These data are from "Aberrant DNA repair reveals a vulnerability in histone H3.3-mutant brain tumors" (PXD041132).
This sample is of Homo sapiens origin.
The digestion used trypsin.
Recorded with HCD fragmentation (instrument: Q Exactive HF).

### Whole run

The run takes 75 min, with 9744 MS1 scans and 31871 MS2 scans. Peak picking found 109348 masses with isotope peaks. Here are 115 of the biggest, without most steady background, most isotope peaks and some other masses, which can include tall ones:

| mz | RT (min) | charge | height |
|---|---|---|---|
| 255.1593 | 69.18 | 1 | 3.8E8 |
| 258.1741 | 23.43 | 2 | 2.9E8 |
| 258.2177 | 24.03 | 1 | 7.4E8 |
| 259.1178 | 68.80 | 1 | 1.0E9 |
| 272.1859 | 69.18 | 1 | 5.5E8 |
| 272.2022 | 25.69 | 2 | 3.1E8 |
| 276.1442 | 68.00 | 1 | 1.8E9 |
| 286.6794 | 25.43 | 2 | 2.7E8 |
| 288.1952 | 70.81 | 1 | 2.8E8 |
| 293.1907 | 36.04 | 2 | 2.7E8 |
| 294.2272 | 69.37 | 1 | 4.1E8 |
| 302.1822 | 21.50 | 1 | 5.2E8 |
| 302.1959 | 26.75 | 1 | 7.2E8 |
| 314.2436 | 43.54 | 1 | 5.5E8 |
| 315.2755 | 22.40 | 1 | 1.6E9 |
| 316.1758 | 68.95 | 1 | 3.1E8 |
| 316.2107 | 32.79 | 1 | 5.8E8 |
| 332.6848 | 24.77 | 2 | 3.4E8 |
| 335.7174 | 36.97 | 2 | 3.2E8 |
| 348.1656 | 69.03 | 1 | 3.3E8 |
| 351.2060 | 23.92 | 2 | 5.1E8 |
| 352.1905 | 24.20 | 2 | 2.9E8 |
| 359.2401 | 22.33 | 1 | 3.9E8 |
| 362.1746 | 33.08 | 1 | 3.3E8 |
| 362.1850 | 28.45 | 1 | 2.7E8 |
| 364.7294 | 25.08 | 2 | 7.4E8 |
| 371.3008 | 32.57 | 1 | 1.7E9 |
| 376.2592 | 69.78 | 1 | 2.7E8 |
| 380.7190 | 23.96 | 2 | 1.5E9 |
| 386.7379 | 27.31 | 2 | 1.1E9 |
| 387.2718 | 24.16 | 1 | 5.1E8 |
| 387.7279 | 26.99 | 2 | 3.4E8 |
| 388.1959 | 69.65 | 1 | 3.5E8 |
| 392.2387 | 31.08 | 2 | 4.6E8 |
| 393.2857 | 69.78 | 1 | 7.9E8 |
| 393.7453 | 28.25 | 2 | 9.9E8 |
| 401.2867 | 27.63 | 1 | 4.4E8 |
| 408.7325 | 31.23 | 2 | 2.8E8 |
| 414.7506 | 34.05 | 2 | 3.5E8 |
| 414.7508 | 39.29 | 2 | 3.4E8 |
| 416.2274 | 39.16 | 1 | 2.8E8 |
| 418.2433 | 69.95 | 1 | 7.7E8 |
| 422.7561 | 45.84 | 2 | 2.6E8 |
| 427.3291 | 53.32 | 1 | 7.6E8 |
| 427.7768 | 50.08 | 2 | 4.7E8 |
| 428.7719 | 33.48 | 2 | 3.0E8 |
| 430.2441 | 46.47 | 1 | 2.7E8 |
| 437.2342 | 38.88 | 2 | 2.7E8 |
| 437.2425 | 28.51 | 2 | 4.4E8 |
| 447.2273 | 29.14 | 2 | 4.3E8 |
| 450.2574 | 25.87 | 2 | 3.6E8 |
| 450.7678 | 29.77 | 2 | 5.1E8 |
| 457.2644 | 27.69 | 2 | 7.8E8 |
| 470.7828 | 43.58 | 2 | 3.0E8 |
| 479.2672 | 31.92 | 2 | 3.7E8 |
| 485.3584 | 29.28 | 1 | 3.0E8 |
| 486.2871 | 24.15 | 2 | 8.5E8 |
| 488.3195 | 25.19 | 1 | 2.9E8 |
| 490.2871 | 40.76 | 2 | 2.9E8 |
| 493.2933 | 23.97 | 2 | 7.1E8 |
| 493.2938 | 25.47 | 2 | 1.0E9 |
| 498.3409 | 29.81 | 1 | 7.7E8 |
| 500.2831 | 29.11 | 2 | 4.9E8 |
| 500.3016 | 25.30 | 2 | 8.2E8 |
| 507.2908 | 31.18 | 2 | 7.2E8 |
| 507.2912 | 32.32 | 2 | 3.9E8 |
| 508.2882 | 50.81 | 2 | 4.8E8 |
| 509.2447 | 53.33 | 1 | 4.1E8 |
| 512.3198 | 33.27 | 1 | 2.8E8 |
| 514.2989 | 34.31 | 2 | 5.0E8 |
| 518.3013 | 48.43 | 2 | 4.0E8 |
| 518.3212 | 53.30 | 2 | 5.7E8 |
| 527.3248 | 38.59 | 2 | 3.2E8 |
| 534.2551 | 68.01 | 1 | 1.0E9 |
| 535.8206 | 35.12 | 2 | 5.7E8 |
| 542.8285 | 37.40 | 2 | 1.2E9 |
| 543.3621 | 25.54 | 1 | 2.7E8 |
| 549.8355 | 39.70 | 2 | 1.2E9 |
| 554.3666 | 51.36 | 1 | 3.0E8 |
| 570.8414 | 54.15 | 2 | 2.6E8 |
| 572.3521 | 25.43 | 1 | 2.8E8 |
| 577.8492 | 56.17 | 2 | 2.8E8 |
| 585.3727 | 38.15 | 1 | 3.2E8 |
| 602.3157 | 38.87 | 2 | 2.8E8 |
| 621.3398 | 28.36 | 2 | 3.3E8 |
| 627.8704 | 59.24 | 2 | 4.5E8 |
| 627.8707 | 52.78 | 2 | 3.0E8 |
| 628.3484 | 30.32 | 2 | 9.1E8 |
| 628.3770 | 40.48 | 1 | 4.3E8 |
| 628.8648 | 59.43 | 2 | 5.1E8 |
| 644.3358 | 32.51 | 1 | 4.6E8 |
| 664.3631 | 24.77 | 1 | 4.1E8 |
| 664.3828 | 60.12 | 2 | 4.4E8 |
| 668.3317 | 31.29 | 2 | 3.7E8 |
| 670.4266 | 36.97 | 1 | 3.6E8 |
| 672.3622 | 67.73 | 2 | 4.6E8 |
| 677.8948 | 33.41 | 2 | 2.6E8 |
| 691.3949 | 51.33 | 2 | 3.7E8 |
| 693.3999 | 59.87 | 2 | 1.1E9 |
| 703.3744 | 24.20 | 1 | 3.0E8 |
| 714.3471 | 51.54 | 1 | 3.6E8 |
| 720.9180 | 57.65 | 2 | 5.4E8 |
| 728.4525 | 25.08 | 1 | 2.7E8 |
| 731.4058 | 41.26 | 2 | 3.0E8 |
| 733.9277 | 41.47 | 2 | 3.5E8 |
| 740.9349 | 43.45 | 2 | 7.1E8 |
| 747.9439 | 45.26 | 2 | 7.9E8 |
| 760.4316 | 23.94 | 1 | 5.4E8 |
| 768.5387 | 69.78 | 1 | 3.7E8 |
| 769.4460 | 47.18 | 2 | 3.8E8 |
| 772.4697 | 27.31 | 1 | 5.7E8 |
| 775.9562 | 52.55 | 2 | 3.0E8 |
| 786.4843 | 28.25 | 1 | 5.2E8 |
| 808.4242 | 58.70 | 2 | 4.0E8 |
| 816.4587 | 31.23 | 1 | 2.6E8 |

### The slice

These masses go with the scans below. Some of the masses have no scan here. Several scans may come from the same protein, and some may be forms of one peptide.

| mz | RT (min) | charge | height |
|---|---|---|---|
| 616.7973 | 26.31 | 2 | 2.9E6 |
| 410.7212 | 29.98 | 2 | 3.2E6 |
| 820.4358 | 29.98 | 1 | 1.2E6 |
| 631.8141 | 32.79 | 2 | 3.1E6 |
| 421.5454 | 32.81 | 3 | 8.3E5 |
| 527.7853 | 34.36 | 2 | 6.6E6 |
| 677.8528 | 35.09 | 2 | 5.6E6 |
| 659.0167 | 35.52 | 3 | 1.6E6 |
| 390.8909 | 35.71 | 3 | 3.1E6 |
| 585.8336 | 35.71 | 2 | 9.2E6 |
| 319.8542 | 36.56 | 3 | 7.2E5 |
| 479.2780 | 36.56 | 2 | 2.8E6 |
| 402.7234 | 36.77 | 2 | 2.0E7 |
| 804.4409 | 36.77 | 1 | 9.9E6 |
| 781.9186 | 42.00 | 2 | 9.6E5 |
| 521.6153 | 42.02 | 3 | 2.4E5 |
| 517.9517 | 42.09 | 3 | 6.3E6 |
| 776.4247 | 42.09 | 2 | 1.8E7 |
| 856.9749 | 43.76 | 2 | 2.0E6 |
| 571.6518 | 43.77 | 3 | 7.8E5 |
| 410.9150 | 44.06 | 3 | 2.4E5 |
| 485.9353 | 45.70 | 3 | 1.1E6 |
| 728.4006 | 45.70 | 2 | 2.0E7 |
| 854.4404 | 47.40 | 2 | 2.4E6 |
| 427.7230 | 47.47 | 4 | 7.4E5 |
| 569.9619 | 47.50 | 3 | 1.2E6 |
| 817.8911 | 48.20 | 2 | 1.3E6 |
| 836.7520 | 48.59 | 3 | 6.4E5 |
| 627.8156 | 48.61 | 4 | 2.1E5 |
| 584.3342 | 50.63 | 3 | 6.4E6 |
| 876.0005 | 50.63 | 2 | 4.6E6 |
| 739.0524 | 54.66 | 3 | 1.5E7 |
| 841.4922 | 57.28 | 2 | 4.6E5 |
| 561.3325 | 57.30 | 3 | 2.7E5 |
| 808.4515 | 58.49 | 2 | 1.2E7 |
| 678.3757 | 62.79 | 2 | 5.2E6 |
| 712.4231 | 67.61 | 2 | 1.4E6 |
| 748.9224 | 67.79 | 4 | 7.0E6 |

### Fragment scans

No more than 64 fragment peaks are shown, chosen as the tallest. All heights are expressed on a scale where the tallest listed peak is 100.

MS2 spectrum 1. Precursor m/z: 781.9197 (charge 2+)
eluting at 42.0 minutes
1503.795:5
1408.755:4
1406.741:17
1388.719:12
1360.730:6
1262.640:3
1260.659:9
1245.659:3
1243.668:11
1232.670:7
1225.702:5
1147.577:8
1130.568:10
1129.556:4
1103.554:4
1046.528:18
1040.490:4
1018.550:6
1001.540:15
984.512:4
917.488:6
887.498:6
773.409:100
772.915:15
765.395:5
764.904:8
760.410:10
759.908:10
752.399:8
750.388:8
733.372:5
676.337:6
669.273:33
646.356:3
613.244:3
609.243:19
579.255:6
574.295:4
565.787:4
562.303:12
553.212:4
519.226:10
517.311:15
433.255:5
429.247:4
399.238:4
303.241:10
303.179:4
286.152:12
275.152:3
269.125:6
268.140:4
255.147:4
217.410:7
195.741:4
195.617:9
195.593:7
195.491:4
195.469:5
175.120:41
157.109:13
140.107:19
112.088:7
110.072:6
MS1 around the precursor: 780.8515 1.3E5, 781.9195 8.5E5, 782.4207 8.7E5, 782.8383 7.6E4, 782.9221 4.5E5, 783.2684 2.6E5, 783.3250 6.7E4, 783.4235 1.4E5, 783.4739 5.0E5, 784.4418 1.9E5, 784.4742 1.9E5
Ranking:
- RYLENGK(prop)ETLQR - 0.90
Peak annotations: 112.088: imm. R-NH3, 157.109: y1-H2O, 175.120: y1, 286.152: y2-NH3, 303.179: y2, 399.238: y3-NH3, 433.255: b3, 517.311: y4, 562.303: b4, 565.787: y9²⁺, 574.295: b9²⁺, 646.356: y5, 676.337: b5, 733.372: b6, 772.915: precursor-H2O²⁺, 773.409: precursor-NH3²⁺, 887.498: y7, 917.488: b7, 984.512: y8-NH3, 1001.540: y8, 1046.528: b8, 1129.556: b9-H2O, 1130.568: y9, 1147.577: b9, 1232.670: a10, 1243.668: y10, 1260.659: b10, 1360.730: a11, 1388.719: b11, 1406.741: y11

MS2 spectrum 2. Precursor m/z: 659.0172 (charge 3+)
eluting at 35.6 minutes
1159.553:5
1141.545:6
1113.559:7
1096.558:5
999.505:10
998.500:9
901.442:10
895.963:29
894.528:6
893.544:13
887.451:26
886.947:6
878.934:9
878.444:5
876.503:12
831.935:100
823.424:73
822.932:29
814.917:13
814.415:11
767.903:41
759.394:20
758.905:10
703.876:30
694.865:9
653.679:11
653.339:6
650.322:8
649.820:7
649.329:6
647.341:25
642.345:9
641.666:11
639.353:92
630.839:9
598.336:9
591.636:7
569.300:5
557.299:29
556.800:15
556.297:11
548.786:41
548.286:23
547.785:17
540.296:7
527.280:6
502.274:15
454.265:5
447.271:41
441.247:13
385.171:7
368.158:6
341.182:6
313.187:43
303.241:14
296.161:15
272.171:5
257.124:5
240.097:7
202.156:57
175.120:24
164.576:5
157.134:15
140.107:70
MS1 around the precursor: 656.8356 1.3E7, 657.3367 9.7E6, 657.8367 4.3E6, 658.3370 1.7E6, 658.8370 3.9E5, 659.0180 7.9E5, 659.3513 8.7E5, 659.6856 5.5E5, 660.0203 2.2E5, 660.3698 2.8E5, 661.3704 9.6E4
Ranking:
- K(prop)QQQEPTGEPSPK(prop)RPR - 0.90
Peak annotations: 157.134: a1, 175.120: y1, 257.124: internal-QQ, 272.171: y2, 296.161: b2-NH3, 313.187: b2, 385.171: internal-EPTG, 441.247: b3, 447.271: y7²⁺, 569.300: b4, 630.839: y11-NH3²⁺, 639.353: y11²⁺, 653.339: precursor-NH3³⁺, 653.679: precursor-NH3³⁺ 13C, 694.865: y12-H2O²⁺, 703.876: y12²⁺, 758.905: y13-H2O²⁺, 759.394: y13-NH3²⁺, 767.903: y13²⁺, 822.932: y14-H2O²⁺, 823.424: y14-NH3²⁺, 831.935: y14²⁺, 876.503: y7-NH3, 878.444: b7-H2O, 887.451: y15-NH3²⁺, 893.544: y7, 895.963: y15²⁺

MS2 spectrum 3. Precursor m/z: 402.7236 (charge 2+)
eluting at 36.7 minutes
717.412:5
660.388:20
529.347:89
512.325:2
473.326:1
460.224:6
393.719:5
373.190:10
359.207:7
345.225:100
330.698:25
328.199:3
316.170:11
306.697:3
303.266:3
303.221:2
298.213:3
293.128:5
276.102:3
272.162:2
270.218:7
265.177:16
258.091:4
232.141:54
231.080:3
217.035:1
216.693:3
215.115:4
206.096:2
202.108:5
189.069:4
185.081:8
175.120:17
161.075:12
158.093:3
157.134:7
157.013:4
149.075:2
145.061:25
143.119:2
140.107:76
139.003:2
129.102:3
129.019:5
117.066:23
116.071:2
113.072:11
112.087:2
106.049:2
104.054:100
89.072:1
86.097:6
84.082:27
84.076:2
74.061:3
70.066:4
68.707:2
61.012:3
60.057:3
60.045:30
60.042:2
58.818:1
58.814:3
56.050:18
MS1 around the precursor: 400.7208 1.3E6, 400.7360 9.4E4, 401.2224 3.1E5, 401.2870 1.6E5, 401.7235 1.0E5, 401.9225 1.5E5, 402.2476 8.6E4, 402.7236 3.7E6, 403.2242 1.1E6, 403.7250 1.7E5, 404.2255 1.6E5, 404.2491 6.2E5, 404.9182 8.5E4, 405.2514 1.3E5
Ranking:
- SGMK(prop)IGR - 0.90
Peak annotations: 60.045: a1, 86.097: imm. L/I, 104.054: imm. M, 112.087: imm. R-NH3, 117.066: a2, 145.061: b2, 158.093: y1-NH3, 161.075: internal-GM-CO, 175.120: y1, 189.069: internal-GM, 215.115: y2-NH3, 232.141: y2, 258.091: b3-H2O, 265.177: y4²⁺, 270.218: internal-K(prop)I-CO, 276.102: b3, 298.213: internal-K(prop)I, 316.170: internal-MK(prop), 328.199: y3-NH3, 330.698: y5²⁺, 345.225: y3, 359.207: y6²⁺, 373.190: internal-GMK(prop), 393.719: precursor-H2O²⁺, 460.224: b4, 512.325: y4-NH3, 529.347: y4, 660.388: y5, 717.412: y6

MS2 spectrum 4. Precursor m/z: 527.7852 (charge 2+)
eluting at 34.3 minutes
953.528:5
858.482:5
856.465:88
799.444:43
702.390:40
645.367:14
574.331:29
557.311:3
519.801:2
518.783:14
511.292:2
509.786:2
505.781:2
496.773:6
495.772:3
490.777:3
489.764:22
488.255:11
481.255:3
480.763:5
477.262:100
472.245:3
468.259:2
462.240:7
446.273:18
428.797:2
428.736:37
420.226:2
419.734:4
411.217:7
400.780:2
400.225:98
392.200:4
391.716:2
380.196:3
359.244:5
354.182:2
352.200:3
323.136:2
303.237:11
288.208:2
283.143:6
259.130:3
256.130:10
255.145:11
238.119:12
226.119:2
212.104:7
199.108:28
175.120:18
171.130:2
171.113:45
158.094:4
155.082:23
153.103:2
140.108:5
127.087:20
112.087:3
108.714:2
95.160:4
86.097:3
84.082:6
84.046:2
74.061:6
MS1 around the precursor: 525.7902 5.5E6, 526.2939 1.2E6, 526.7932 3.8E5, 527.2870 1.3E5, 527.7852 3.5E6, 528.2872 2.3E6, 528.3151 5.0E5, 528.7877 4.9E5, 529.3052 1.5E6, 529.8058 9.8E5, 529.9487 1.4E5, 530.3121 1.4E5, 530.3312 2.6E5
Ranking:
- TPGPGAQSALR - 0.99
Peak annotations: 74.061: a1, 84.046: imm. Q-NH3, 86.097: imm. L/I, 112.087: imm. R-NH3, 127.087: internal-PG-CO, 155.082: internal-PG, 158.094: y1-NH3, 171.113: a2, 175.120: y1, 199.108: b2, 212.104: internal-GPG, 226.119: internal-PGA, 238.119: b3-H2O, 256.130: b3, 283.143: internal-GPGA, 359.244: y3, 380.196: internal-PGPGA, 391.716: y8-NH3²⁺, 400.225: y8²⁺, 419.734: y9-H2O²⁺, 420.226: y9-NH3²⁺, 428.736: y9²⁺, 446.273: y4, 468.259: y10-H2O²⁺, 477.262: y10²⁺, 518.783: precursor-H2O²⁺, 557.311: y5-NH3, 574.331: y5, 645.367: y6, 702.390: y7, 799.444: y8, 856.465: y9

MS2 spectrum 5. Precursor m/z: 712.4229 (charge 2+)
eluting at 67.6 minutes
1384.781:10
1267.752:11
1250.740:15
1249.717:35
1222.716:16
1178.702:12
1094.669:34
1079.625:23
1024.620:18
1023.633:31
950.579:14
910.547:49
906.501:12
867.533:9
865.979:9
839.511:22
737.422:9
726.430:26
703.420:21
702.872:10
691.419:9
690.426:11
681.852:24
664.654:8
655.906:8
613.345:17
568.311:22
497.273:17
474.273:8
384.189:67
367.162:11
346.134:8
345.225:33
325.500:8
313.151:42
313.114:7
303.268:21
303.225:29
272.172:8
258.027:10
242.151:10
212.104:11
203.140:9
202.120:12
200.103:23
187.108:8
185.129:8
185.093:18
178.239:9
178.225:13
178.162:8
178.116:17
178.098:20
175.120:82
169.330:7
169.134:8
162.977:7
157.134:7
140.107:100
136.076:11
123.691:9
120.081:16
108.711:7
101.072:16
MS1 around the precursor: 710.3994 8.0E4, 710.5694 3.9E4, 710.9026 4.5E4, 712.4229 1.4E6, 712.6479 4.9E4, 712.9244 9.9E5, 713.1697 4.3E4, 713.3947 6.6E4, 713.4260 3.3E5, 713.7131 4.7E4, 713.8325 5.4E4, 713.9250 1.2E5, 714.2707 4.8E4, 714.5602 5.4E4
Ranking:
- (ac)-AAQALALLREVAR - 0.99
Peak annotations: 101.072: imm. Q, 157.134: internal-AL-CO, 175.120: y1, 185.093: b2, 185.129: internal-AL, 200.103: internal-AQ, 313.151: b3, 345.225: y3, 367.162: b4-NH3, 384.189: b4, 474.273: y4, 497.273: b5, 568.311: b6, 613.345: y5-NH3, 655.906: y12²⁺, 703.420: precursor-H2O²⁺, 726.430: y6-NH3, 839.511: y7-NH3, 910.547: y8-NH3, 950.579: b9, 1023.633: y9-NH3, 1079.625: b10, 1094.669: y10-NH3, 1178.702: b11

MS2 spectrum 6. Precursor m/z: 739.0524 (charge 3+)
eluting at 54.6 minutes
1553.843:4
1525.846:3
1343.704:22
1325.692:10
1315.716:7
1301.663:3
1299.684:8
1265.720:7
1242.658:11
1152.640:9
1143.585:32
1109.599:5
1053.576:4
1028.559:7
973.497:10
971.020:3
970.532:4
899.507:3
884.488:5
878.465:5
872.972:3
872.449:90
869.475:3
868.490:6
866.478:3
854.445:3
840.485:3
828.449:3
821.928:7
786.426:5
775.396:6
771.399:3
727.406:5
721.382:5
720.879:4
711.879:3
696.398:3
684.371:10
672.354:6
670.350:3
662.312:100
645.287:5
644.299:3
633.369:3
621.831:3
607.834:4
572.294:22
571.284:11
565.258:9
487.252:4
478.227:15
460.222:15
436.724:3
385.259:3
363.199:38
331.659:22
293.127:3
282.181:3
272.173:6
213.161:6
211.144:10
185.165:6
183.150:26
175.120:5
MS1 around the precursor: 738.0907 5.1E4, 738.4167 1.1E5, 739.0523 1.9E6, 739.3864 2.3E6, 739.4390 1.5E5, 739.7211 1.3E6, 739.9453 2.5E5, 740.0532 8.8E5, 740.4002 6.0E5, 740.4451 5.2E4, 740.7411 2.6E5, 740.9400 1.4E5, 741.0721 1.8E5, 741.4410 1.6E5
Relative to scan 3, the neutral mass is about 1410.70 Da heavier. Recurring here: scan 3's b4 and y1. Shifted by that mass, divided by the ion's charge: that scan's y4²⁺ to 970.532 (y17²⁺ here).
Ranking:
- SGMK(prop)IGRIEDVTPIPSDSTR - 0.90
Peak annotations: 175.120: y1, 183.150: internal-PI-CO, 211.144: internal-PI, 331.659: y6²⁺, 363.199: y3, 436.724: y8²⁺, 460.222: b4, 478.227: y4, 487.252: y9²⁺, 565.258: y5, 572.294: b10²⁺, 621.831: b11²⁺, 644.299: y6-H2O, 645.287: y6-NH3, 662.312: y6, 672.354: b12²⁺, 711.879: b13-H2O²⁺, 720.879: b13²⁺, 721.382: b13²⁺ 13C, 775.396: y7, 786.426: b7, 821.928: y15²⁺, 854.445: y8-H2O, 869.475: b16²⁺, 872.449: y8, 878.465: y16²⁺, 899.507: b8, 970.532: y17²⁺, 973.497: y9, 1028.559: b9, 1143.585: b10, 1242.658: b11, 1325.692: b12-H2O, 1343.704: b12, 1525.846: a14, 1553.843: b14

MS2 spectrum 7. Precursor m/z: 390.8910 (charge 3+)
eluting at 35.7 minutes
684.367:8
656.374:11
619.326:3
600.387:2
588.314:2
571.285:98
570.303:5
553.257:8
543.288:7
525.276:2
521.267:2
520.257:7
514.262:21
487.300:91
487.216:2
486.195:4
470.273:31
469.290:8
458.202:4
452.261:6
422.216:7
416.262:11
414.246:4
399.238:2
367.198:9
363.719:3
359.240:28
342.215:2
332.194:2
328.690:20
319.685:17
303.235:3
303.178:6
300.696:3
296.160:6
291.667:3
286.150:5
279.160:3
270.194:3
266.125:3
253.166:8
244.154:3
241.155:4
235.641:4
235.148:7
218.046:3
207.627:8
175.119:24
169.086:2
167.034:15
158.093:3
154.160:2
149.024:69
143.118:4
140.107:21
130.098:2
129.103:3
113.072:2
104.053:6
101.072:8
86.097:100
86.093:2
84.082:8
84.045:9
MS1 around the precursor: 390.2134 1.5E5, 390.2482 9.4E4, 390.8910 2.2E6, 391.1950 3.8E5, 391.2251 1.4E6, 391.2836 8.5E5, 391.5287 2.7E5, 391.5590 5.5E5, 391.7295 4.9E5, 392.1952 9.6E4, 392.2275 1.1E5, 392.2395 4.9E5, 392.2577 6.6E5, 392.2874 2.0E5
Ranking:
- LREDGIQK(prop)R - 0.90
Peak annotations: 84.045: imm. E-H2O, 86.097: imm. L/I, 101.072: imm. Q, 158.093: y1-NH3, 175.119: y1, 235.641: y3-NH3²⁺, 244.154: y3²⁺, 253.166: b2-NH3, 270.194: b2, 286.150: b5²⁺, 300.696: y4²⁺, 342.215: y2-NH3, 359.240: y2, 399.238: b3, 458.202: internal-REDG, 469.290: y3-H2O, 470.273: y3-NH3, 487.300: y3, 514.262: b4, 543.288: a5, 571.285: b5, 600.387: y4, 656.374: a6, 684.367: b6

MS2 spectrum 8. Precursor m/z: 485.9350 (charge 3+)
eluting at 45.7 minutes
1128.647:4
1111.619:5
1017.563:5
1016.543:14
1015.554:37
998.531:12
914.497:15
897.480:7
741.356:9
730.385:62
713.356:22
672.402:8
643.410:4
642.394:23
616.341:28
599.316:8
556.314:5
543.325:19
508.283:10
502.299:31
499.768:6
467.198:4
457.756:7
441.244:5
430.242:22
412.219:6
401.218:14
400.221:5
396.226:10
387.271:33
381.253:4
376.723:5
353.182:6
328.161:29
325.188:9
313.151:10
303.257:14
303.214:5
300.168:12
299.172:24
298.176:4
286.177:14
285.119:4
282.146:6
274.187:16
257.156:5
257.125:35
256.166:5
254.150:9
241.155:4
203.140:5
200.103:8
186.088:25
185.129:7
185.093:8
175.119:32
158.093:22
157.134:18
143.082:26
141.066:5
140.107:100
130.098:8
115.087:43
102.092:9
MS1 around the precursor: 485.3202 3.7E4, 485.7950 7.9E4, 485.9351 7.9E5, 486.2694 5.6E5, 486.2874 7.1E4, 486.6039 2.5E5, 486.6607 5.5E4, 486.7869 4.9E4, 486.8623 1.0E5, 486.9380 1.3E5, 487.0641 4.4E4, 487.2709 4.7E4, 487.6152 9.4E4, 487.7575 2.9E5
Ranking:
- AANAITK(prop)NNDLVR - 0.90
Peak annotations: 115.087: a2, 143.082: b2, 157.134: internal-AI-CO, 158.093: y1-NH3, 175.119: y1, 185.129: internal-AI, 186.088: internal-AN, 257.125: b3, 274.187: y2, 286.177: internal-TK(prop), 299.172: internal-K(prop)N, 300.168: a4, 328.161: b4, 387.271: y3, 400.221: internal-TK(prop)N, 412.219: b8-NH3²⁺, 441.244: b5, 457.756: y7²⁺, 499.768: y8-NH3²⁺, 502.299: y4, 508.283: y8²⁺, 556.314: y9-NH3²⁺, 599.316: y5-NH3, 616.341: y5, 713.356: y6-NH3, 730.385: y6, 897.480: y7-NH3, 998.531: y8-NH3, 1015.554: y8, 1111.619: y9-NH3, 1128.647: y9

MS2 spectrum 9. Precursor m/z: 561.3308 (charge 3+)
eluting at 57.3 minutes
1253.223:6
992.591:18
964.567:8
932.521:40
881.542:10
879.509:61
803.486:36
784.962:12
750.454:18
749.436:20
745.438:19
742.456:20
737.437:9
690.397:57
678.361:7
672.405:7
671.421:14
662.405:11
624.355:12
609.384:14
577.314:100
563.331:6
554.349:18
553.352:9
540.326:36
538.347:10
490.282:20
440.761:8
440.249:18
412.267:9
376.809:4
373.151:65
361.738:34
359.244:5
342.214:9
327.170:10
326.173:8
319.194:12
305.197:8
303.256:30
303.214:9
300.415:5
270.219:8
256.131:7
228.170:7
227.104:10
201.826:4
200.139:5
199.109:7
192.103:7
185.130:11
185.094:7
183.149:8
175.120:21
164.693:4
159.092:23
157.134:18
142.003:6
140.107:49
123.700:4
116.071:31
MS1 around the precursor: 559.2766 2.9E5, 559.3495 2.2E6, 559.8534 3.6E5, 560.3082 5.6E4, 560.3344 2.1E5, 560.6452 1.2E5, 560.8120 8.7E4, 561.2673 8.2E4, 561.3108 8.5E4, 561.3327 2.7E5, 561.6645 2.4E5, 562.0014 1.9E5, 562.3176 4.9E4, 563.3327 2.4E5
Ranking:
- LAARQPIELLSMK(prop)R - 0.90
Peak annotations: 157.134: a2, 175.120: y1, 185.130: b2, 228.170: a3, 319.194: b6²⁺, 342.214: y2-NH3, 359.244: y2, 412.267: b4, 490.282: y3, 540.326: b5, 563.331: y9-NH3²⁺, 577.314: y4, 690.397: y5, 745.438: b13-H2O²⁺, 749.436: y12²⁺, 750.454: b7, 784.962: y13²⁺, 803.486: y6, 879.509: b8, 932.521: y7, 992.591: b9

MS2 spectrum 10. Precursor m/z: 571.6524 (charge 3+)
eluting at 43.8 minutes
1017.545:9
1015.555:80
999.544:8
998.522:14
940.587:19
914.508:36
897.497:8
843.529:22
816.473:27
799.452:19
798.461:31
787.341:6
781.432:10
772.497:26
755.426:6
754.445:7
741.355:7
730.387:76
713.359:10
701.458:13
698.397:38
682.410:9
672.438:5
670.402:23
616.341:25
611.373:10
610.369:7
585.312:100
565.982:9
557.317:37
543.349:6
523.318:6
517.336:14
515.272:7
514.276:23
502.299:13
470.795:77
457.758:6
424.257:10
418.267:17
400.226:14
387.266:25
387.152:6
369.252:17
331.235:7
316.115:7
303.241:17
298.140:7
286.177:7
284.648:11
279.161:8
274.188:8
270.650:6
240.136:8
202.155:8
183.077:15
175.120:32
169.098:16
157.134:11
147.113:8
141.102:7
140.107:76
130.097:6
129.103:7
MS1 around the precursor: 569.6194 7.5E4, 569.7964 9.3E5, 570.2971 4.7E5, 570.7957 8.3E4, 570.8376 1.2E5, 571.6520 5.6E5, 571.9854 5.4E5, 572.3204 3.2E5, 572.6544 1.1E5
Relative to scan 8, this peptide measures about 257.15 Da heavier. Shared peaks include scan 8's y1, y2, y4, y5, y6, y7²⁺ and y8. Shifted by that mass: that scan's b3 to 514.276 (b5 here), b4 to 585.312 (b6 here), b5 to 698.397 (b7 here).
Ranking:
- TRAANAITK(prop)NNDLVR - 0.90
Peak annotations: 175.120: y1, 274.188: y2, 284.648: b6-NH3²⁺, 286.177: internal-TK(prop), 457.758: y7²⁺, 502.299: y4, 514.276: b5, 557.317: a6, 565.982: precursor-NH3³⁺, 585.312: b6, 616.341: y5, 670.402: a7, 698.397: b7, 713.359: y6-NH3, 730.387: y6, 781.432: b8-H2O, 799.452: b8, 914.508: y7, 998.522: y8-NH3, 1015.555: y8

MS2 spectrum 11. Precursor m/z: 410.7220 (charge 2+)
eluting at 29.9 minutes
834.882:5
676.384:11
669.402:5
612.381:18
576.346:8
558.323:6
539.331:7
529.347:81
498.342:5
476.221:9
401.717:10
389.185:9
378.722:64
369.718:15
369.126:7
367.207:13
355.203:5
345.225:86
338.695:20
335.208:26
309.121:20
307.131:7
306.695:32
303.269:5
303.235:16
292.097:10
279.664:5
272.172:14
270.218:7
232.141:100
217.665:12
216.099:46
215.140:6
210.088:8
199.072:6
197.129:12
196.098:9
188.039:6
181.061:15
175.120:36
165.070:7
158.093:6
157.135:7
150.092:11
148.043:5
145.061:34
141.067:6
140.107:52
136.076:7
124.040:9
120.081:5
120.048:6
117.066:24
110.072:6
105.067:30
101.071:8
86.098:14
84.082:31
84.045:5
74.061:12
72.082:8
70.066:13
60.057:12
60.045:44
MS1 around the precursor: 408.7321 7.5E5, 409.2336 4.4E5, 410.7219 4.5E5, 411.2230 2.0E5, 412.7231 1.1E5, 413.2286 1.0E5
Compared with scan 3, this peptide measures about 16.00 Da heavier. Recurring here: scan 3's b2, y1, y2, y3 and y4. Shifted by that mass, divided by the ion's charge: that scan's b3 to 292.097, b4 to 476.221, y5 to 676.384, y5²⁺ to 338.695, y6²⁺ to 367.207.
Ranking:
- SGM(ox)K(prop)IGR - 0.90
Peak annotations: 60.045: a1, 86.098: imm. L/I, 117.066: a2, 145.061: b2, 158.093: y1-NH3, 175.120: y1, 232.141: y2, 292.097: b3, 306.695: y5-CH4SO²⁺, 335.208: y6-CH4SO²⁺, 338.695: y5²⁺, 345.225: y3, 367.207: y6²⁺, 378.722: precursor-CH4SO²⁺, 389.185: internal-GM(ox)K(prop), 401.717: precursor-H2O²⁺, 476.221: b4, 529.347: y4, 612.381: y5-CH4SO, 669.402: y6-CH4SO, 676.384: y5

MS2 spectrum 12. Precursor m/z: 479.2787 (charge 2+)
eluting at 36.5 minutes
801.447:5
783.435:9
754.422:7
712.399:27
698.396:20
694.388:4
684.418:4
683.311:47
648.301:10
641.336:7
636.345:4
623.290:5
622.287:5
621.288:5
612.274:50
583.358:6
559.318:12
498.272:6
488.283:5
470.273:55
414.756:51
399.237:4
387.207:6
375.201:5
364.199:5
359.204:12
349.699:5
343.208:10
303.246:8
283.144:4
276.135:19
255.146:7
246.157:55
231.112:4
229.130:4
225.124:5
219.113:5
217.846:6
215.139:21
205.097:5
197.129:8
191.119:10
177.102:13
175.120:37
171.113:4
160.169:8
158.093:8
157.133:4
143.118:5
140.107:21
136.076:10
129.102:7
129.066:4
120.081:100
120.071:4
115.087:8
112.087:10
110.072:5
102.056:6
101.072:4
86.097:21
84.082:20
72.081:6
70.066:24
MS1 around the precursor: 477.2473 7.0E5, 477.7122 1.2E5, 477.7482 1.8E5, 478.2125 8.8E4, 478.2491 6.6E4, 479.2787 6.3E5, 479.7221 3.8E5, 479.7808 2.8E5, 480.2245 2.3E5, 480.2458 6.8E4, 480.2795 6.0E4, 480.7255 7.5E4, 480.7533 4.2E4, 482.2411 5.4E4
Ranking:
- ELRALEAR - 0.99
Peak annotations: 86.097: imm. L/I, 102.056: a1, 112.087: imm. R-NH3, 158.093: y1-NH3, 175.120: y1, 215.139: a2, 225.124: b2-H2O, 229.130: y2-NH3, 246.157: y2, 349.699: y6-NH3²⁺, 375.201: y3, 399.237: b3, 414.756: y7²⁺, 470.273: b4, 488.283: y4, 559.318: y5, 583.358: b5, 694.388: b6-H2O, 698.396: y6-NH3, 712.399: b6, 783.435: b7

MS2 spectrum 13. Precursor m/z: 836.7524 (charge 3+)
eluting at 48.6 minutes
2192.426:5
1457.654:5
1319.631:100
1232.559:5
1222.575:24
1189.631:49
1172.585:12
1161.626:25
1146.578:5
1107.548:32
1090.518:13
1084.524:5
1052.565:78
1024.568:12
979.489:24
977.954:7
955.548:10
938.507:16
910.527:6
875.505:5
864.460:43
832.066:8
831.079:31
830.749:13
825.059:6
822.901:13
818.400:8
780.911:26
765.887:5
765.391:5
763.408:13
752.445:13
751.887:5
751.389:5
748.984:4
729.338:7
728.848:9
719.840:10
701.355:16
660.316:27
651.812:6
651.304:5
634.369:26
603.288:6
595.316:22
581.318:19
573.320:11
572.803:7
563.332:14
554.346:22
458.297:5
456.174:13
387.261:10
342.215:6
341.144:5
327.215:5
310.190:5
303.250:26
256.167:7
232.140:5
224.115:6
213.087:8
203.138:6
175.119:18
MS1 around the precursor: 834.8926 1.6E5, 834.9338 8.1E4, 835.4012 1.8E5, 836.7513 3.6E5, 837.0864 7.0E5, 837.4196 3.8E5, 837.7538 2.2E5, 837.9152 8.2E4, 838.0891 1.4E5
Ranking:
- VARLNPTWNHPDQDTEAGFK(prop)R - 0.90
Peak annotations: 175.119: y1, 213.087: internal-PD, 310.190: b3-NH3, 327.215: b3, 341.144: internal-PDQ, 342.215: y2-NH3, 456.174: internal-PDQD, 554.346: b5, 563.332: y4, 595.316: b10²⁺, 634.369: y5, 660.316: y11²⁺, 701.355: b12²⁺, 719.840: y12-H2O²⁺, 728.848: y12²⁺, 752.445: b7, 763.408: y6, 765.391: b13²⁺, 765.887: b13²⁺ 13C, 822.901: b14²⁺, 830.749: precursor-H2O³⁺, 831.079: precursor-NH3³⁺, 864.460: y7, 977.954: y16²⁺, 979.489: y8, 1024.568: a9, 1052.565: b9, 1090.518: y9-NH3, 1107.548: y9, 1161.626: a10, 1189.631: b10, 1222.575: y10, 1319.631: y11

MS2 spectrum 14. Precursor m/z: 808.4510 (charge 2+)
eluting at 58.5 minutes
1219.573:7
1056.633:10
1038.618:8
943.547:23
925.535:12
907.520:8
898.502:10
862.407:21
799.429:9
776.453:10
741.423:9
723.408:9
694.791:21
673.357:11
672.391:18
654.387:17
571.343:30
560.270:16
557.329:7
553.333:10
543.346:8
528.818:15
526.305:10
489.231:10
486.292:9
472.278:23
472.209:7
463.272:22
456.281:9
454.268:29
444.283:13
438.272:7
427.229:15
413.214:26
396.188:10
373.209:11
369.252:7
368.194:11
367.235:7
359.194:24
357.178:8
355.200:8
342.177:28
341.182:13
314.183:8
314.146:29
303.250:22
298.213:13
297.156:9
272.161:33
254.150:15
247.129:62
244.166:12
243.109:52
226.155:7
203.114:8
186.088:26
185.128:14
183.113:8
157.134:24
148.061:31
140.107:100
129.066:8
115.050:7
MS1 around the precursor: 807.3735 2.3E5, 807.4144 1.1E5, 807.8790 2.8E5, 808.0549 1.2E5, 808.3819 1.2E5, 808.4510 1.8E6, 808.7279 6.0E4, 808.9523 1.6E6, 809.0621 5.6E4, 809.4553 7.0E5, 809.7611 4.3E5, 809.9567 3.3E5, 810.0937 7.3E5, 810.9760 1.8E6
Ranking:
- K(prop)SSLVTSK(prop)LAGGQVE - 0.50
- (prop)-KSSLVTSK(prop)LAGGQVE - 0.40
The peaks do not settle the modification site.
Peak annotations, taking the likeliest candidate: 115.050: internal-GG, 129.066: internal-AG, 148.061: y1, 157.134: a1, 185.128: internal-LA, 186.088: internal-GQ, 243.109: internal-GGQ, 244.166: a2, 247.129: y2, 254.150: b2-H2O, 272.161: b2, 298.213: internal-K(prop)L, 314.146: internal-AGGQ, 341.182: b3-H2O, 342.177: internal-GGQV, 355.200: internal-TSK(prop)-H2O, 357.178: y3-H2O, 359.194: b3, 369.252: internal-K(prop)LA, 373.209: internal-TSK(prop), 444.283: a4, 454.268: b4-H2O, 456.281: internal-SK(prop)LA, 463.272: b8-H2O²⁺, 472.209: y5-NH3, 472.278: b4, 486.292: internal-TSK(prop)L, 489.231: y5, 528.818: b9²⁺, 553.333: b5-H2O, 560.270: y6, 571.343: b5, 654.387: b6-H2O, 672.391: b6, 673.357: y7, 741.423: b7-H2O, 925.535: b8-H2O, 943.547: b8, 1038.618: b9-H2O, 1056.633: b9

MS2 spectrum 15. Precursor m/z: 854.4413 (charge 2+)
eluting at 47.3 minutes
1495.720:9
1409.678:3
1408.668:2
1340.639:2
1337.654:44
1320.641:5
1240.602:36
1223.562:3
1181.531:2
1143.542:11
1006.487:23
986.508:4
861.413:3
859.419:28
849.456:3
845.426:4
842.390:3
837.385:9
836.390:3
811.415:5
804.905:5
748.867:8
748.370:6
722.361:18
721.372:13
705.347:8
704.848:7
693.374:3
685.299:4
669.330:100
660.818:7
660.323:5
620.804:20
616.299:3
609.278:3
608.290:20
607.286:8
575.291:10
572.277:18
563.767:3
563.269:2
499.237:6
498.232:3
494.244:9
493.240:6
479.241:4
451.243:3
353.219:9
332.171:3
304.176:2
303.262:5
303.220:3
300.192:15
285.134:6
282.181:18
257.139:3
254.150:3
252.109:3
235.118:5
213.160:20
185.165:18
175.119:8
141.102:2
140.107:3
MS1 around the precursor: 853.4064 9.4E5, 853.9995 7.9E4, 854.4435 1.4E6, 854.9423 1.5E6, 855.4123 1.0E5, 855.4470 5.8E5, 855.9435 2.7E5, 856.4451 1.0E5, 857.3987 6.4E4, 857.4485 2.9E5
Ranking:
- VLSAPPHFHFGQTNR - 0.99
Peak annotations: 175.119: y1, 185.165: a2, 213.160: b2, 235.118: internal-PH, 257.139: internal-HF-CO, 282.181: b3-H2O, 285.134: internal-HF, 300.192: b3, 332.171: internal-PPH, 353.219: b4-H2O, 479.241: internal-PPHF, 563.269: y9-H2O²⁺, 563.767: y9-NH3²⁺, 572.277: y9²⁺, 575.291: y5, 616.299: internal-PPHFH, 620.804: y10²⁺, 660.323: y11-H2O²⁺, 660.818: y11-NH3²⁺, 669.330: y11²⁺, 704.848: y12²⁺, 705.347: y12²⁺ 13C, 722.361: y6, 748.370: y13²⁺, 748.867: y13²⁺ 13C, 804.905: y14²⁺, 842.390: y7-NH3, 849.456: b8, 859.419: y7, 1006.487: y8, 1143.542: y9, 1223.562: y10-NH3, 1240.602: y10, 1337.654: y11, 1495.720: y13

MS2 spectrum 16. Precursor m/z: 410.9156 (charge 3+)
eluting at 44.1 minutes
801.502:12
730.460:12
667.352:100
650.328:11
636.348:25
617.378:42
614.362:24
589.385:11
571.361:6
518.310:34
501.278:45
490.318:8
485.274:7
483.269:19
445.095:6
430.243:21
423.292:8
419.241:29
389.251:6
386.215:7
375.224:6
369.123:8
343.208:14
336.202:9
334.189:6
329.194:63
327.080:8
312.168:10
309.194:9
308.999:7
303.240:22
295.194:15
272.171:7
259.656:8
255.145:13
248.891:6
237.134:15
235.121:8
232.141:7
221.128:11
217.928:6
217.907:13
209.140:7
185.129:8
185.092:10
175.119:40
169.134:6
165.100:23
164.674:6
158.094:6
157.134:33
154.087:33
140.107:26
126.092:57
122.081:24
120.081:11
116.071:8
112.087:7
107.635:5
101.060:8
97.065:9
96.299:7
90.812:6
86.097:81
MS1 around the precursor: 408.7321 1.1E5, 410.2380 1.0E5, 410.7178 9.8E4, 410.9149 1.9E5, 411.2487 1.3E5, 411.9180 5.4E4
Ranking:
- K(prop)PHVVIATPGR - 0.70
- (prop)-KPHVVIATPGR - 0.20
The peaks do not settle the modification site.
Peak annotations, taking the likeliest candidate: 86.097: imm. L/I, 112.087: imm. R-NH3, 157.134: a1, 158.094: y1-NH3, 165.100: y3²⁺, 175.119: y1, 185.129: internal-IA, 209.140: internal-HV-CO, 232.141: y2, 235.121: internal-PH, 237.134: internal-HV, 259.656: b4²⁺, 309.194: b5²⁺, 312.168: y3-NH3, 329.194: y3, 334.189: internal-PHV, 336.202: internal-HVV, 419.241: b3, 430.243: y4, 483.269: y5-H2O, 490.318: a4, 501.278: y5, 518.310: b4, 589.385: a5, 614.362: y6, 617.378: b5, 730.460: b6, 801.502: b7

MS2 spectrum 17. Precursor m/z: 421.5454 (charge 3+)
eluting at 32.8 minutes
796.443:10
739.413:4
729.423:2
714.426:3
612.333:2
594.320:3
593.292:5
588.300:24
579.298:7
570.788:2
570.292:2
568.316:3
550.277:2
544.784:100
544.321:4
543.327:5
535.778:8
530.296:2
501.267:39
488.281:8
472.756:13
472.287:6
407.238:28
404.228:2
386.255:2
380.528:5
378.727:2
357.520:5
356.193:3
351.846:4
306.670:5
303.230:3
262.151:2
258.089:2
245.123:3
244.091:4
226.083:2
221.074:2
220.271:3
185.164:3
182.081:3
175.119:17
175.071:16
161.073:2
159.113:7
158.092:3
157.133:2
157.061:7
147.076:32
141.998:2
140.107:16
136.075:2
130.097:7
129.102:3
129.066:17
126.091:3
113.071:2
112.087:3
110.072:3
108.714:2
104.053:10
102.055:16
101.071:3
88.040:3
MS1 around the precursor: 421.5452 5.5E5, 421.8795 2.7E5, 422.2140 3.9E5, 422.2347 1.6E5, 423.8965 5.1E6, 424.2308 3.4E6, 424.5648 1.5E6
Ranking:
- SSSGMGGRAPLSR - 0.99
Peak annotations: 104.053: imm. M, 112.087: imm. R-NH3, 147.076: a2, 157.061: b2-H2O, 158.092: y1-NH3, 175.071: b2, 175.119: y1, 244.091: b3-H2O, 245.123: y2-NH3, 262.151: y2, 378.727: y7²⁺, 407.238: y8²⁺, 472.287: y4, 472.756: y9²⁺, 501.267: y10²⁺, 535.778: y11-H2O²⁺, 543.327: y5, 544.784: y11²⁺, 579.298: y12-H2O²⁺, 588.300: y12²⁺, 796.443: y8-NH3

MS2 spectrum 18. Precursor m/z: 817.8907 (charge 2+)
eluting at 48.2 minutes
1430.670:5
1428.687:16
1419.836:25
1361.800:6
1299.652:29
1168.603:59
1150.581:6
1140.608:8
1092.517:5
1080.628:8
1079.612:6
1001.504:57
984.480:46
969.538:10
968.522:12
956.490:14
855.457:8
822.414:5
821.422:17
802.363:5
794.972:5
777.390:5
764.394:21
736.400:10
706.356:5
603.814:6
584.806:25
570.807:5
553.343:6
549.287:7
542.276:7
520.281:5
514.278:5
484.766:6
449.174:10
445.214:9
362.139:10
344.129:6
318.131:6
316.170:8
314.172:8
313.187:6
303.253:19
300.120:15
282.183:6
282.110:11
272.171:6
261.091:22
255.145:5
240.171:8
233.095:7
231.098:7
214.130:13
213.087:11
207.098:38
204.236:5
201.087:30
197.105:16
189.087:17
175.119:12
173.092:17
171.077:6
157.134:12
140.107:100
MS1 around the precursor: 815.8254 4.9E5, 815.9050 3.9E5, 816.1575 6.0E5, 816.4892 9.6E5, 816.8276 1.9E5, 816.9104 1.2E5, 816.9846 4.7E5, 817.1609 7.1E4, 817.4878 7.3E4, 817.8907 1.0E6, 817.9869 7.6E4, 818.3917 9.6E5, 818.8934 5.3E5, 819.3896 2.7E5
Ranking:
- AELEK(prop)HGYK(prop)METS - 0.90
Peak annotations: 173.092: a2, 189.087: y2-H2O, 201.087: b2, 207.098: y2, 314.172: b3, 318.131: y3-H2O, 344.129: internal-MET-H2O, 362.139: internal-MET, 445.214: internal-K(prop)ME, 449.174: y4-H2O, 542.276: internal-K(prop)HGY, 584.806: b9²⁺, 736.400: a6, 764.394: b6, 821.422: b7, 956.490: a8, 984.480: b8, 1140.608: a9, 1168.603: b9, 1299.652: b10, 1428.687: b11

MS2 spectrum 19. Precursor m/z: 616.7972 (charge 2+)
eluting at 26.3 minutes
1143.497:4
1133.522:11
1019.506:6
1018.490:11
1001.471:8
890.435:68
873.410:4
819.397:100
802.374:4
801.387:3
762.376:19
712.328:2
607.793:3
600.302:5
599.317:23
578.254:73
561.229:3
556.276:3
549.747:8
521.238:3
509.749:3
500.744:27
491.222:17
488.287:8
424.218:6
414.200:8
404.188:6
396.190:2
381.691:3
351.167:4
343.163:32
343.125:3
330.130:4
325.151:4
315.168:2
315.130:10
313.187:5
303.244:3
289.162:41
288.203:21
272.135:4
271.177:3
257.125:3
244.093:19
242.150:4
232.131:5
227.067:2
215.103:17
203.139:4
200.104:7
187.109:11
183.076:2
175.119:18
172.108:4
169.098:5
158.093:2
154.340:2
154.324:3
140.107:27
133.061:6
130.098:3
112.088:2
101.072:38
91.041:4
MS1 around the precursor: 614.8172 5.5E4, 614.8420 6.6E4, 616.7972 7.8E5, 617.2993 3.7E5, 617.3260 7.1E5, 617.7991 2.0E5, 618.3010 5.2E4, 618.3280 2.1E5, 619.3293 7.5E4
Ranking:
- VDQAGK(prop)SSDNR - 0.90
Peak annotations: 101.072: imm. Q, 112.088: imm. R-NH3, 158.093: y1-NH3, 172.108: internal-QA-CO, 175.119: y1, 187.109: a2, 200.104: internal-QA, 215.103: b2, 242.150: internal-GK(prop), 244.093: internal-DQ, 257.125: internal-QAG, 272.135: y2-NH3, 289.162: y2, 313.187: internal-AGK(prop), 315.130: internal-DQA, 315.168: a3, 325.151: b3-H2O, 343.163: b3, 381.691: y6²⁺, 396.190: b4-H2O, 404.188: y3, 414.200: b4, 491.222: y4, 500.744: y9-H2O²⁺, 509.749: y9²⁺, 561.229: y5-NH3, 578.254: y5, 607.793: precursor-H2O²⁺, 762.376: y6, 801.387: y7-H2O, 802.374: y7-NH3, 819.397: y7, 873.410: y8-NH3, 890.435: y8, 1001.471: y9-NH3, 1018.490: y9, 1133.522: y10

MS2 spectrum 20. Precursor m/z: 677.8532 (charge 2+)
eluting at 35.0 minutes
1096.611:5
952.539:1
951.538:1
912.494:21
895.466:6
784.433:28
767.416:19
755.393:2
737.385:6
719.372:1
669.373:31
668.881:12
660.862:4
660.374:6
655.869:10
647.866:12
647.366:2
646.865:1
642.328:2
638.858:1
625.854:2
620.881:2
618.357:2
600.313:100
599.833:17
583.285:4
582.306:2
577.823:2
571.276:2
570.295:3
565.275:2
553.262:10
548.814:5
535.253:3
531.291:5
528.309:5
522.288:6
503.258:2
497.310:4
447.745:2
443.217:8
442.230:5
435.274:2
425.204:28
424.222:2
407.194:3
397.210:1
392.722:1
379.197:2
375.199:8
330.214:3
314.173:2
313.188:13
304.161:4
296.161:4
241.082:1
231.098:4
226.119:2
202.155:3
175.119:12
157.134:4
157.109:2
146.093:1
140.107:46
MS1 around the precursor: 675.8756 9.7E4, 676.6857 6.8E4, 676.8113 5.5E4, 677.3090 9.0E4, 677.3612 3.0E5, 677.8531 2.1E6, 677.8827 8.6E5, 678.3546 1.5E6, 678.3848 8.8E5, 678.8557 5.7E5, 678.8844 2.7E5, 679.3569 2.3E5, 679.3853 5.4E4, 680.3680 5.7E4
Ranking:
- EEK(prop)QK(prop)PQAER - 0.90
Peak annotations: 157.109: y1-H2O, 175.119: y1, 226.119: internal-PQ, 231.098: a2, 241.082: b2-H2O, 296.161: internal-EK(prop)-H2O, 304.161: y2, 313.188: internal-K(prop)Q, 314.173: internal-EK(prop), 375.199: y3, 392.722: y6²⁺, 424.222: internal-EK(prop)Q-H2O, 425.204: b3-H2O, 442.230: internal-EK(prop)Q, 443.217: b3, 447.745: y7-H2O²⁺, 497.310: internal-K(prop)QK(prop), 503.258: y4, 548.814: y8²⁺, 553.262: b4-H2O, 571.276: b4, 582.306: y5-H2O, 583.285: y5-NH3, 600.313: y5, 737.385: b5-H2O, 755.393: b5, 767.416: y6-NH3, 784.433: y6, 895.466: y7-NH3, 912.494: y7, 1096.611: y8

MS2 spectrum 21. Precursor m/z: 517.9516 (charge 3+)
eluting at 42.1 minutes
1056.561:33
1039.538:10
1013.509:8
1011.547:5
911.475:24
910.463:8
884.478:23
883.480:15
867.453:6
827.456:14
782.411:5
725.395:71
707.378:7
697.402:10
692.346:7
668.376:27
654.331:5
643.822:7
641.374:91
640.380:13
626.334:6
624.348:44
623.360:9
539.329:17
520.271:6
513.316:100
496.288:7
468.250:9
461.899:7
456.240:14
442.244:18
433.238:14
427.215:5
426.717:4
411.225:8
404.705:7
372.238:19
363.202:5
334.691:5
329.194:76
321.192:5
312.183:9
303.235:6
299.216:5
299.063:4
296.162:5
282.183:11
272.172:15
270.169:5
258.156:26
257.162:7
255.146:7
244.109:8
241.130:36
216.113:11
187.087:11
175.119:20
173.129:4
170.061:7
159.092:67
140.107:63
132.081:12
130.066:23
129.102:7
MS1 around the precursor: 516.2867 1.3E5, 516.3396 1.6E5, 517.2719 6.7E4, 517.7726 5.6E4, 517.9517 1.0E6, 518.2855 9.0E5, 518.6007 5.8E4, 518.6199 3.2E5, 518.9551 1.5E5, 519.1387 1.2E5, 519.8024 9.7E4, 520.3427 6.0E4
Ranking:
- TRPK(prop)EGWQK(prop)GPR - 0.90
Peak annotations: 159.092: imm. W, 175.119: y1, 216.113: internal-GW-CO, 241.130: b2-NH3, 244.109: internal-GW, 255.146: y2-NH3, 257.162: y4²⁺, 258.156: b2, 270.169: b4²⁺, 272.172: y2, 282.183: internal-PK(prop), 321.192: y5²⁺, 329.194: y3, 334.691: b5²⁺, 363.202: b6²⁺, 411.225: internal-PK(prop)E, 456.240: b7²⁺, 496.288: y4-NH3, 513.316: y4, 520.271: b8²⁺, 539.329: b4, 624.348: y5-NH3, 640.380: a5, 641.374: y5, 668.376: b5, 697.402: a6, 707.378: b6-H2O, 725.395: b6, 827.456: y6, 867.453: y7-NH3, 883.480: a7, 884.478: y7, 911.475: b7, 1013.509: y8, 1039.538: b8

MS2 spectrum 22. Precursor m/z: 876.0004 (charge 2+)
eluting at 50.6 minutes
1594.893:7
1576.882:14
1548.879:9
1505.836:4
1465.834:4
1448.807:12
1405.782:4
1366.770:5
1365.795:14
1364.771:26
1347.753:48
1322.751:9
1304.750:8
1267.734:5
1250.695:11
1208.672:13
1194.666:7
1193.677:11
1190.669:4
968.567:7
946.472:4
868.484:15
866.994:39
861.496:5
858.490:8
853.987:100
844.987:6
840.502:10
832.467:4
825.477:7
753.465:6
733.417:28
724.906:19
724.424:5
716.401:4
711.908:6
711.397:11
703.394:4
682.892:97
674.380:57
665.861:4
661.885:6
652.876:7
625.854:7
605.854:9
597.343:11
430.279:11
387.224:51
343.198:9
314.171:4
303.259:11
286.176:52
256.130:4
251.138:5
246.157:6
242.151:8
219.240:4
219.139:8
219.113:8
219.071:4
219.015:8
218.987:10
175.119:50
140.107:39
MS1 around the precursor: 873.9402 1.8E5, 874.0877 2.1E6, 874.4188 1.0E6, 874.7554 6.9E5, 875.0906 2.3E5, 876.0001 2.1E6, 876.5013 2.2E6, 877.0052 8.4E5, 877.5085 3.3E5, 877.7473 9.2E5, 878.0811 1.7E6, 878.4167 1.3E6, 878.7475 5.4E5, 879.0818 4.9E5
Ranking:
- TK(prop)TPGPGAQSALRALAR - 0.90
Peak annotations: 175.119: y1, 246.157: y2, 256.130: internal-TPG, 286.176: b2, 387.224: b3, 430.279: y4, 597.343: y12-NH3²⁺, 605.854: y12²⁺, 625.854: y13-NH3²⁺, 674.380: y14-NH3²⁺, 682.892: y14²⁺, 724.906: y15-NH3²⁺, 733.417: y15²⁺, 825.477: y16²⁺, 840.502: y8-NH3, 866.994: precursor-H2O²⁺, 968.567: y9-NH3, 1193.677: y12-NH3, 1250.695: y13-NH3, 1267.734: y13, 1347.753: y14-NH3, 1364.771: y14, 1448.807: y15-NH3, 1465.834: y15, 1505.836: b15, 1548.879: a16, 1576.882: b16

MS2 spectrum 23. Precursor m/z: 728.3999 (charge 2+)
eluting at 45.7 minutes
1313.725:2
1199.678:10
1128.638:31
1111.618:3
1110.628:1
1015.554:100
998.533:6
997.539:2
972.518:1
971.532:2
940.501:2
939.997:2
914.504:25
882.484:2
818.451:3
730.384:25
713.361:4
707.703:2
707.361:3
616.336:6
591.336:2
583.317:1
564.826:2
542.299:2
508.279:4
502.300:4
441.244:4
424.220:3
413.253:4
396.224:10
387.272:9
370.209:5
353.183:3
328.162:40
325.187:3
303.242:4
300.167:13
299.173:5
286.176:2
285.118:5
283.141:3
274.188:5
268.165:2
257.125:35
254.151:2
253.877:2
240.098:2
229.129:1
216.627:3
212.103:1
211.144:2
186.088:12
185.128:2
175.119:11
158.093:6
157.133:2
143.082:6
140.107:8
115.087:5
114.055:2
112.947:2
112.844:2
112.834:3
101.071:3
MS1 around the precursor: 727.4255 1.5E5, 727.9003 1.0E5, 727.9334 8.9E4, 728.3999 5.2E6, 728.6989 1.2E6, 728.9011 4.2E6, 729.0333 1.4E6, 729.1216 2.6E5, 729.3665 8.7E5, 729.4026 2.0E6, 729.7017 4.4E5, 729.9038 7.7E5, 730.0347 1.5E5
The same neutral mass as scan 8, in a different charge state and at about the same time. Recurring here: that scan's y2, y3, y4, y5, y6, y8, y8²⁺ and y9.
Ranking:
- AANAITK(prop)NNDLVR - 0.90
Peak annotations: 115.087: a2, 143.082: b2, 157.133: internal-AI-CO, 158.093: y1-NH3, 175.119: y1, 185.128: internal-AI, 186.088: internal-AN, 229.129: a3, 240.098: b3-NH3, 257.125: b3, 268.165: internal-TK(prop)-H2O, 274.188: y2, 286.176: internal-TK(prop), 299.173: internal-K(prop)N, 300.167: a4, 328.162: b4, 370.209: internal-ANAI, 387.272: y3, 413.253: a5, 424.220: b5-NH3, 441.244: b5, 502.300: y4, 508.279: y8²⁺, 542.299: b6, 564.826: y9²⁺, 591.336: y10-H2O²⁺, 616.336: y5, 713.361: y6-NH3, 730.384: y6, 914.504: y7, 997.539: y8-H2O, 998.533: y8-NH3, 1015.554: y8, 1110.628: y9-H2O, 1111.618: y9-NH3, 1128.638: y9, 1199.678: y10, 1313.725: y11

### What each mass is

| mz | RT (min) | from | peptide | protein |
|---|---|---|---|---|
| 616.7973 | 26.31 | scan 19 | VDQAGK(prop)SSDNR | CIRBP |
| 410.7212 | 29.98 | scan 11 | SGM(ox)K(prop)IGR | RPS14 |
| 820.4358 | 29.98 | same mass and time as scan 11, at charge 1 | SGM(ox)K(prop)IGR | RPS14 |
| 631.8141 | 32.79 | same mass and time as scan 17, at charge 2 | SSSGMGGRAPLSR | RBMXL1 |
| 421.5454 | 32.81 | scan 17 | SSSGMGGRAPLSR | RBMXL1 |
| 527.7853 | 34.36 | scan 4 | TPGPGAQSALR | RPS14 |
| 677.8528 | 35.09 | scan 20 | EEK(prop)QK(prop)PQAER | EEF1G |
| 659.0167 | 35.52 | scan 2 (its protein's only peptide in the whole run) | K(prop)QQQEPTGEPSPK(prop)RPR | HMGA2 (rests on one peptide) |
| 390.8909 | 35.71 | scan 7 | LREDGIQK(prop)R | AIP |
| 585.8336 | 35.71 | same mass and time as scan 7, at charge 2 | LREDGIQK(prop)R | AIP |
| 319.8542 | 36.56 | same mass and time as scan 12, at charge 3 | ELRALEAR | AIP |
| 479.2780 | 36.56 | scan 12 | ELRALEAR | AIP |
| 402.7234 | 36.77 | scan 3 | SGMK(prop)IGR | RPS14 |
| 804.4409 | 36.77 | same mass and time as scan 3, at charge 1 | SGMK(prop)IGR | RPS14 |
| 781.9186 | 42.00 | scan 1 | RYLENGK(prop)ETLQR | HLA-A (or a close relative) |
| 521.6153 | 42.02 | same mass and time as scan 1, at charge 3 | RYLENGK(prop)ETLQR | HLA-A (or a close relative) |
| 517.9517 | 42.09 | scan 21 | TRPK(prop)EGWQK(prop)GPR | DAZAP1 |
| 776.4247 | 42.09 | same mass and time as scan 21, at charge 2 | TRPK(prop)EGWQK(prop)GPR | DAZAP1 |
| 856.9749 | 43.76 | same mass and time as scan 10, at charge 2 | TRAANAITK(prop)NNDLVR | TMOD3 |
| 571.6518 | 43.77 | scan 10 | TRAANAITK(prop)NNDLVR | TMOD3 |
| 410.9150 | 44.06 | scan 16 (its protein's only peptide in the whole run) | K(prop)PHVVIATPGR (site uncertain) | DDX49 (rests on one peptide) |
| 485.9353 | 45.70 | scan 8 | AANAITK(prop)NNDLVR | TMOD3 |
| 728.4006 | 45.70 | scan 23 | AANAITK(prop)NNDLVR | TMOD3 |
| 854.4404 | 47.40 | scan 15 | VLSAPPHFHFGQTNR | EEF1G |
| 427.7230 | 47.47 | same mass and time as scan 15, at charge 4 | VLSAPPHFHFGQTNR | EEF1G |
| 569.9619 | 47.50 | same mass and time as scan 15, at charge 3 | VLSAPPHFHFGQTNR | EEF1G |
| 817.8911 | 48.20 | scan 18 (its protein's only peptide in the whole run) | AELEK(prop)HGYK(prop)METS | SEM1 (rests on one peptide) |
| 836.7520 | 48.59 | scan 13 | VARLNPTWNHPDQDTEAGFK(prop)R | MYG1 |
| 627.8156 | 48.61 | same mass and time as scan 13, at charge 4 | VARLNPTWNHPDQDTEAGFK(prop)R | MYG1 |
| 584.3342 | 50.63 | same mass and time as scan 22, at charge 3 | TK(prop)TPGPGAQSALRALAR | RPS14 |
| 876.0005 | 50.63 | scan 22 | TK(prop)TPGPGAQSALRALAR | RPS14 |
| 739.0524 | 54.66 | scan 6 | SGMK(prop)IGRIEDVTPIPSDSTR | RPS14 |
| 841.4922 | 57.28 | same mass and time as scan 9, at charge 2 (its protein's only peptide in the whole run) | LAARQPIELLSMK(prop)R | BCAS2 (rests on one peptide) |
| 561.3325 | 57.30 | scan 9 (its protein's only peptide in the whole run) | LAARQPIELLSMK(prop)R | BCAS2 (rests on one peptide) |
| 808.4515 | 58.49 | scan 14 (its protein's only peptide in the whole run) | K(prop)SSLVTSK(prop)LAGGQVE (site uncertain) | ENSA (rests on one peptide) |
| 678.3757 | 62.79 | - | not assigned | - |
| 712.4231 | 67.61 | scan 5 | (ac)-AAQALALLREVAR | PSMD5 |
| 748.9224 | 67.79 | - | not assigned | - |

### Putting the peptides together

- Scans 3, 4, 6, 11 and 22: 4 peptides of Small ribosomal subunit protein uS11 (RPS14, P62263). These scans cover residues 105-141 of its 151 residues.
- Scans 7 and 12: 2 peptides of AH receptor-interacting protein (AIP, O00170). These scans cover residues 8-16 and 305-312 of its 330 residues.
- Scans 8, 10 and 23: 2 peptides of Tropomodulin-3 (TMOD3, Q9NYL9). These scans cover residues 329-343 of its 352 residues.
- Scans 15 and 20: 2 peptides of Elongation factor 1-gamma (EEF1G, P26641). These scans cover residues 31-45 and 239-248 of its 437 residues.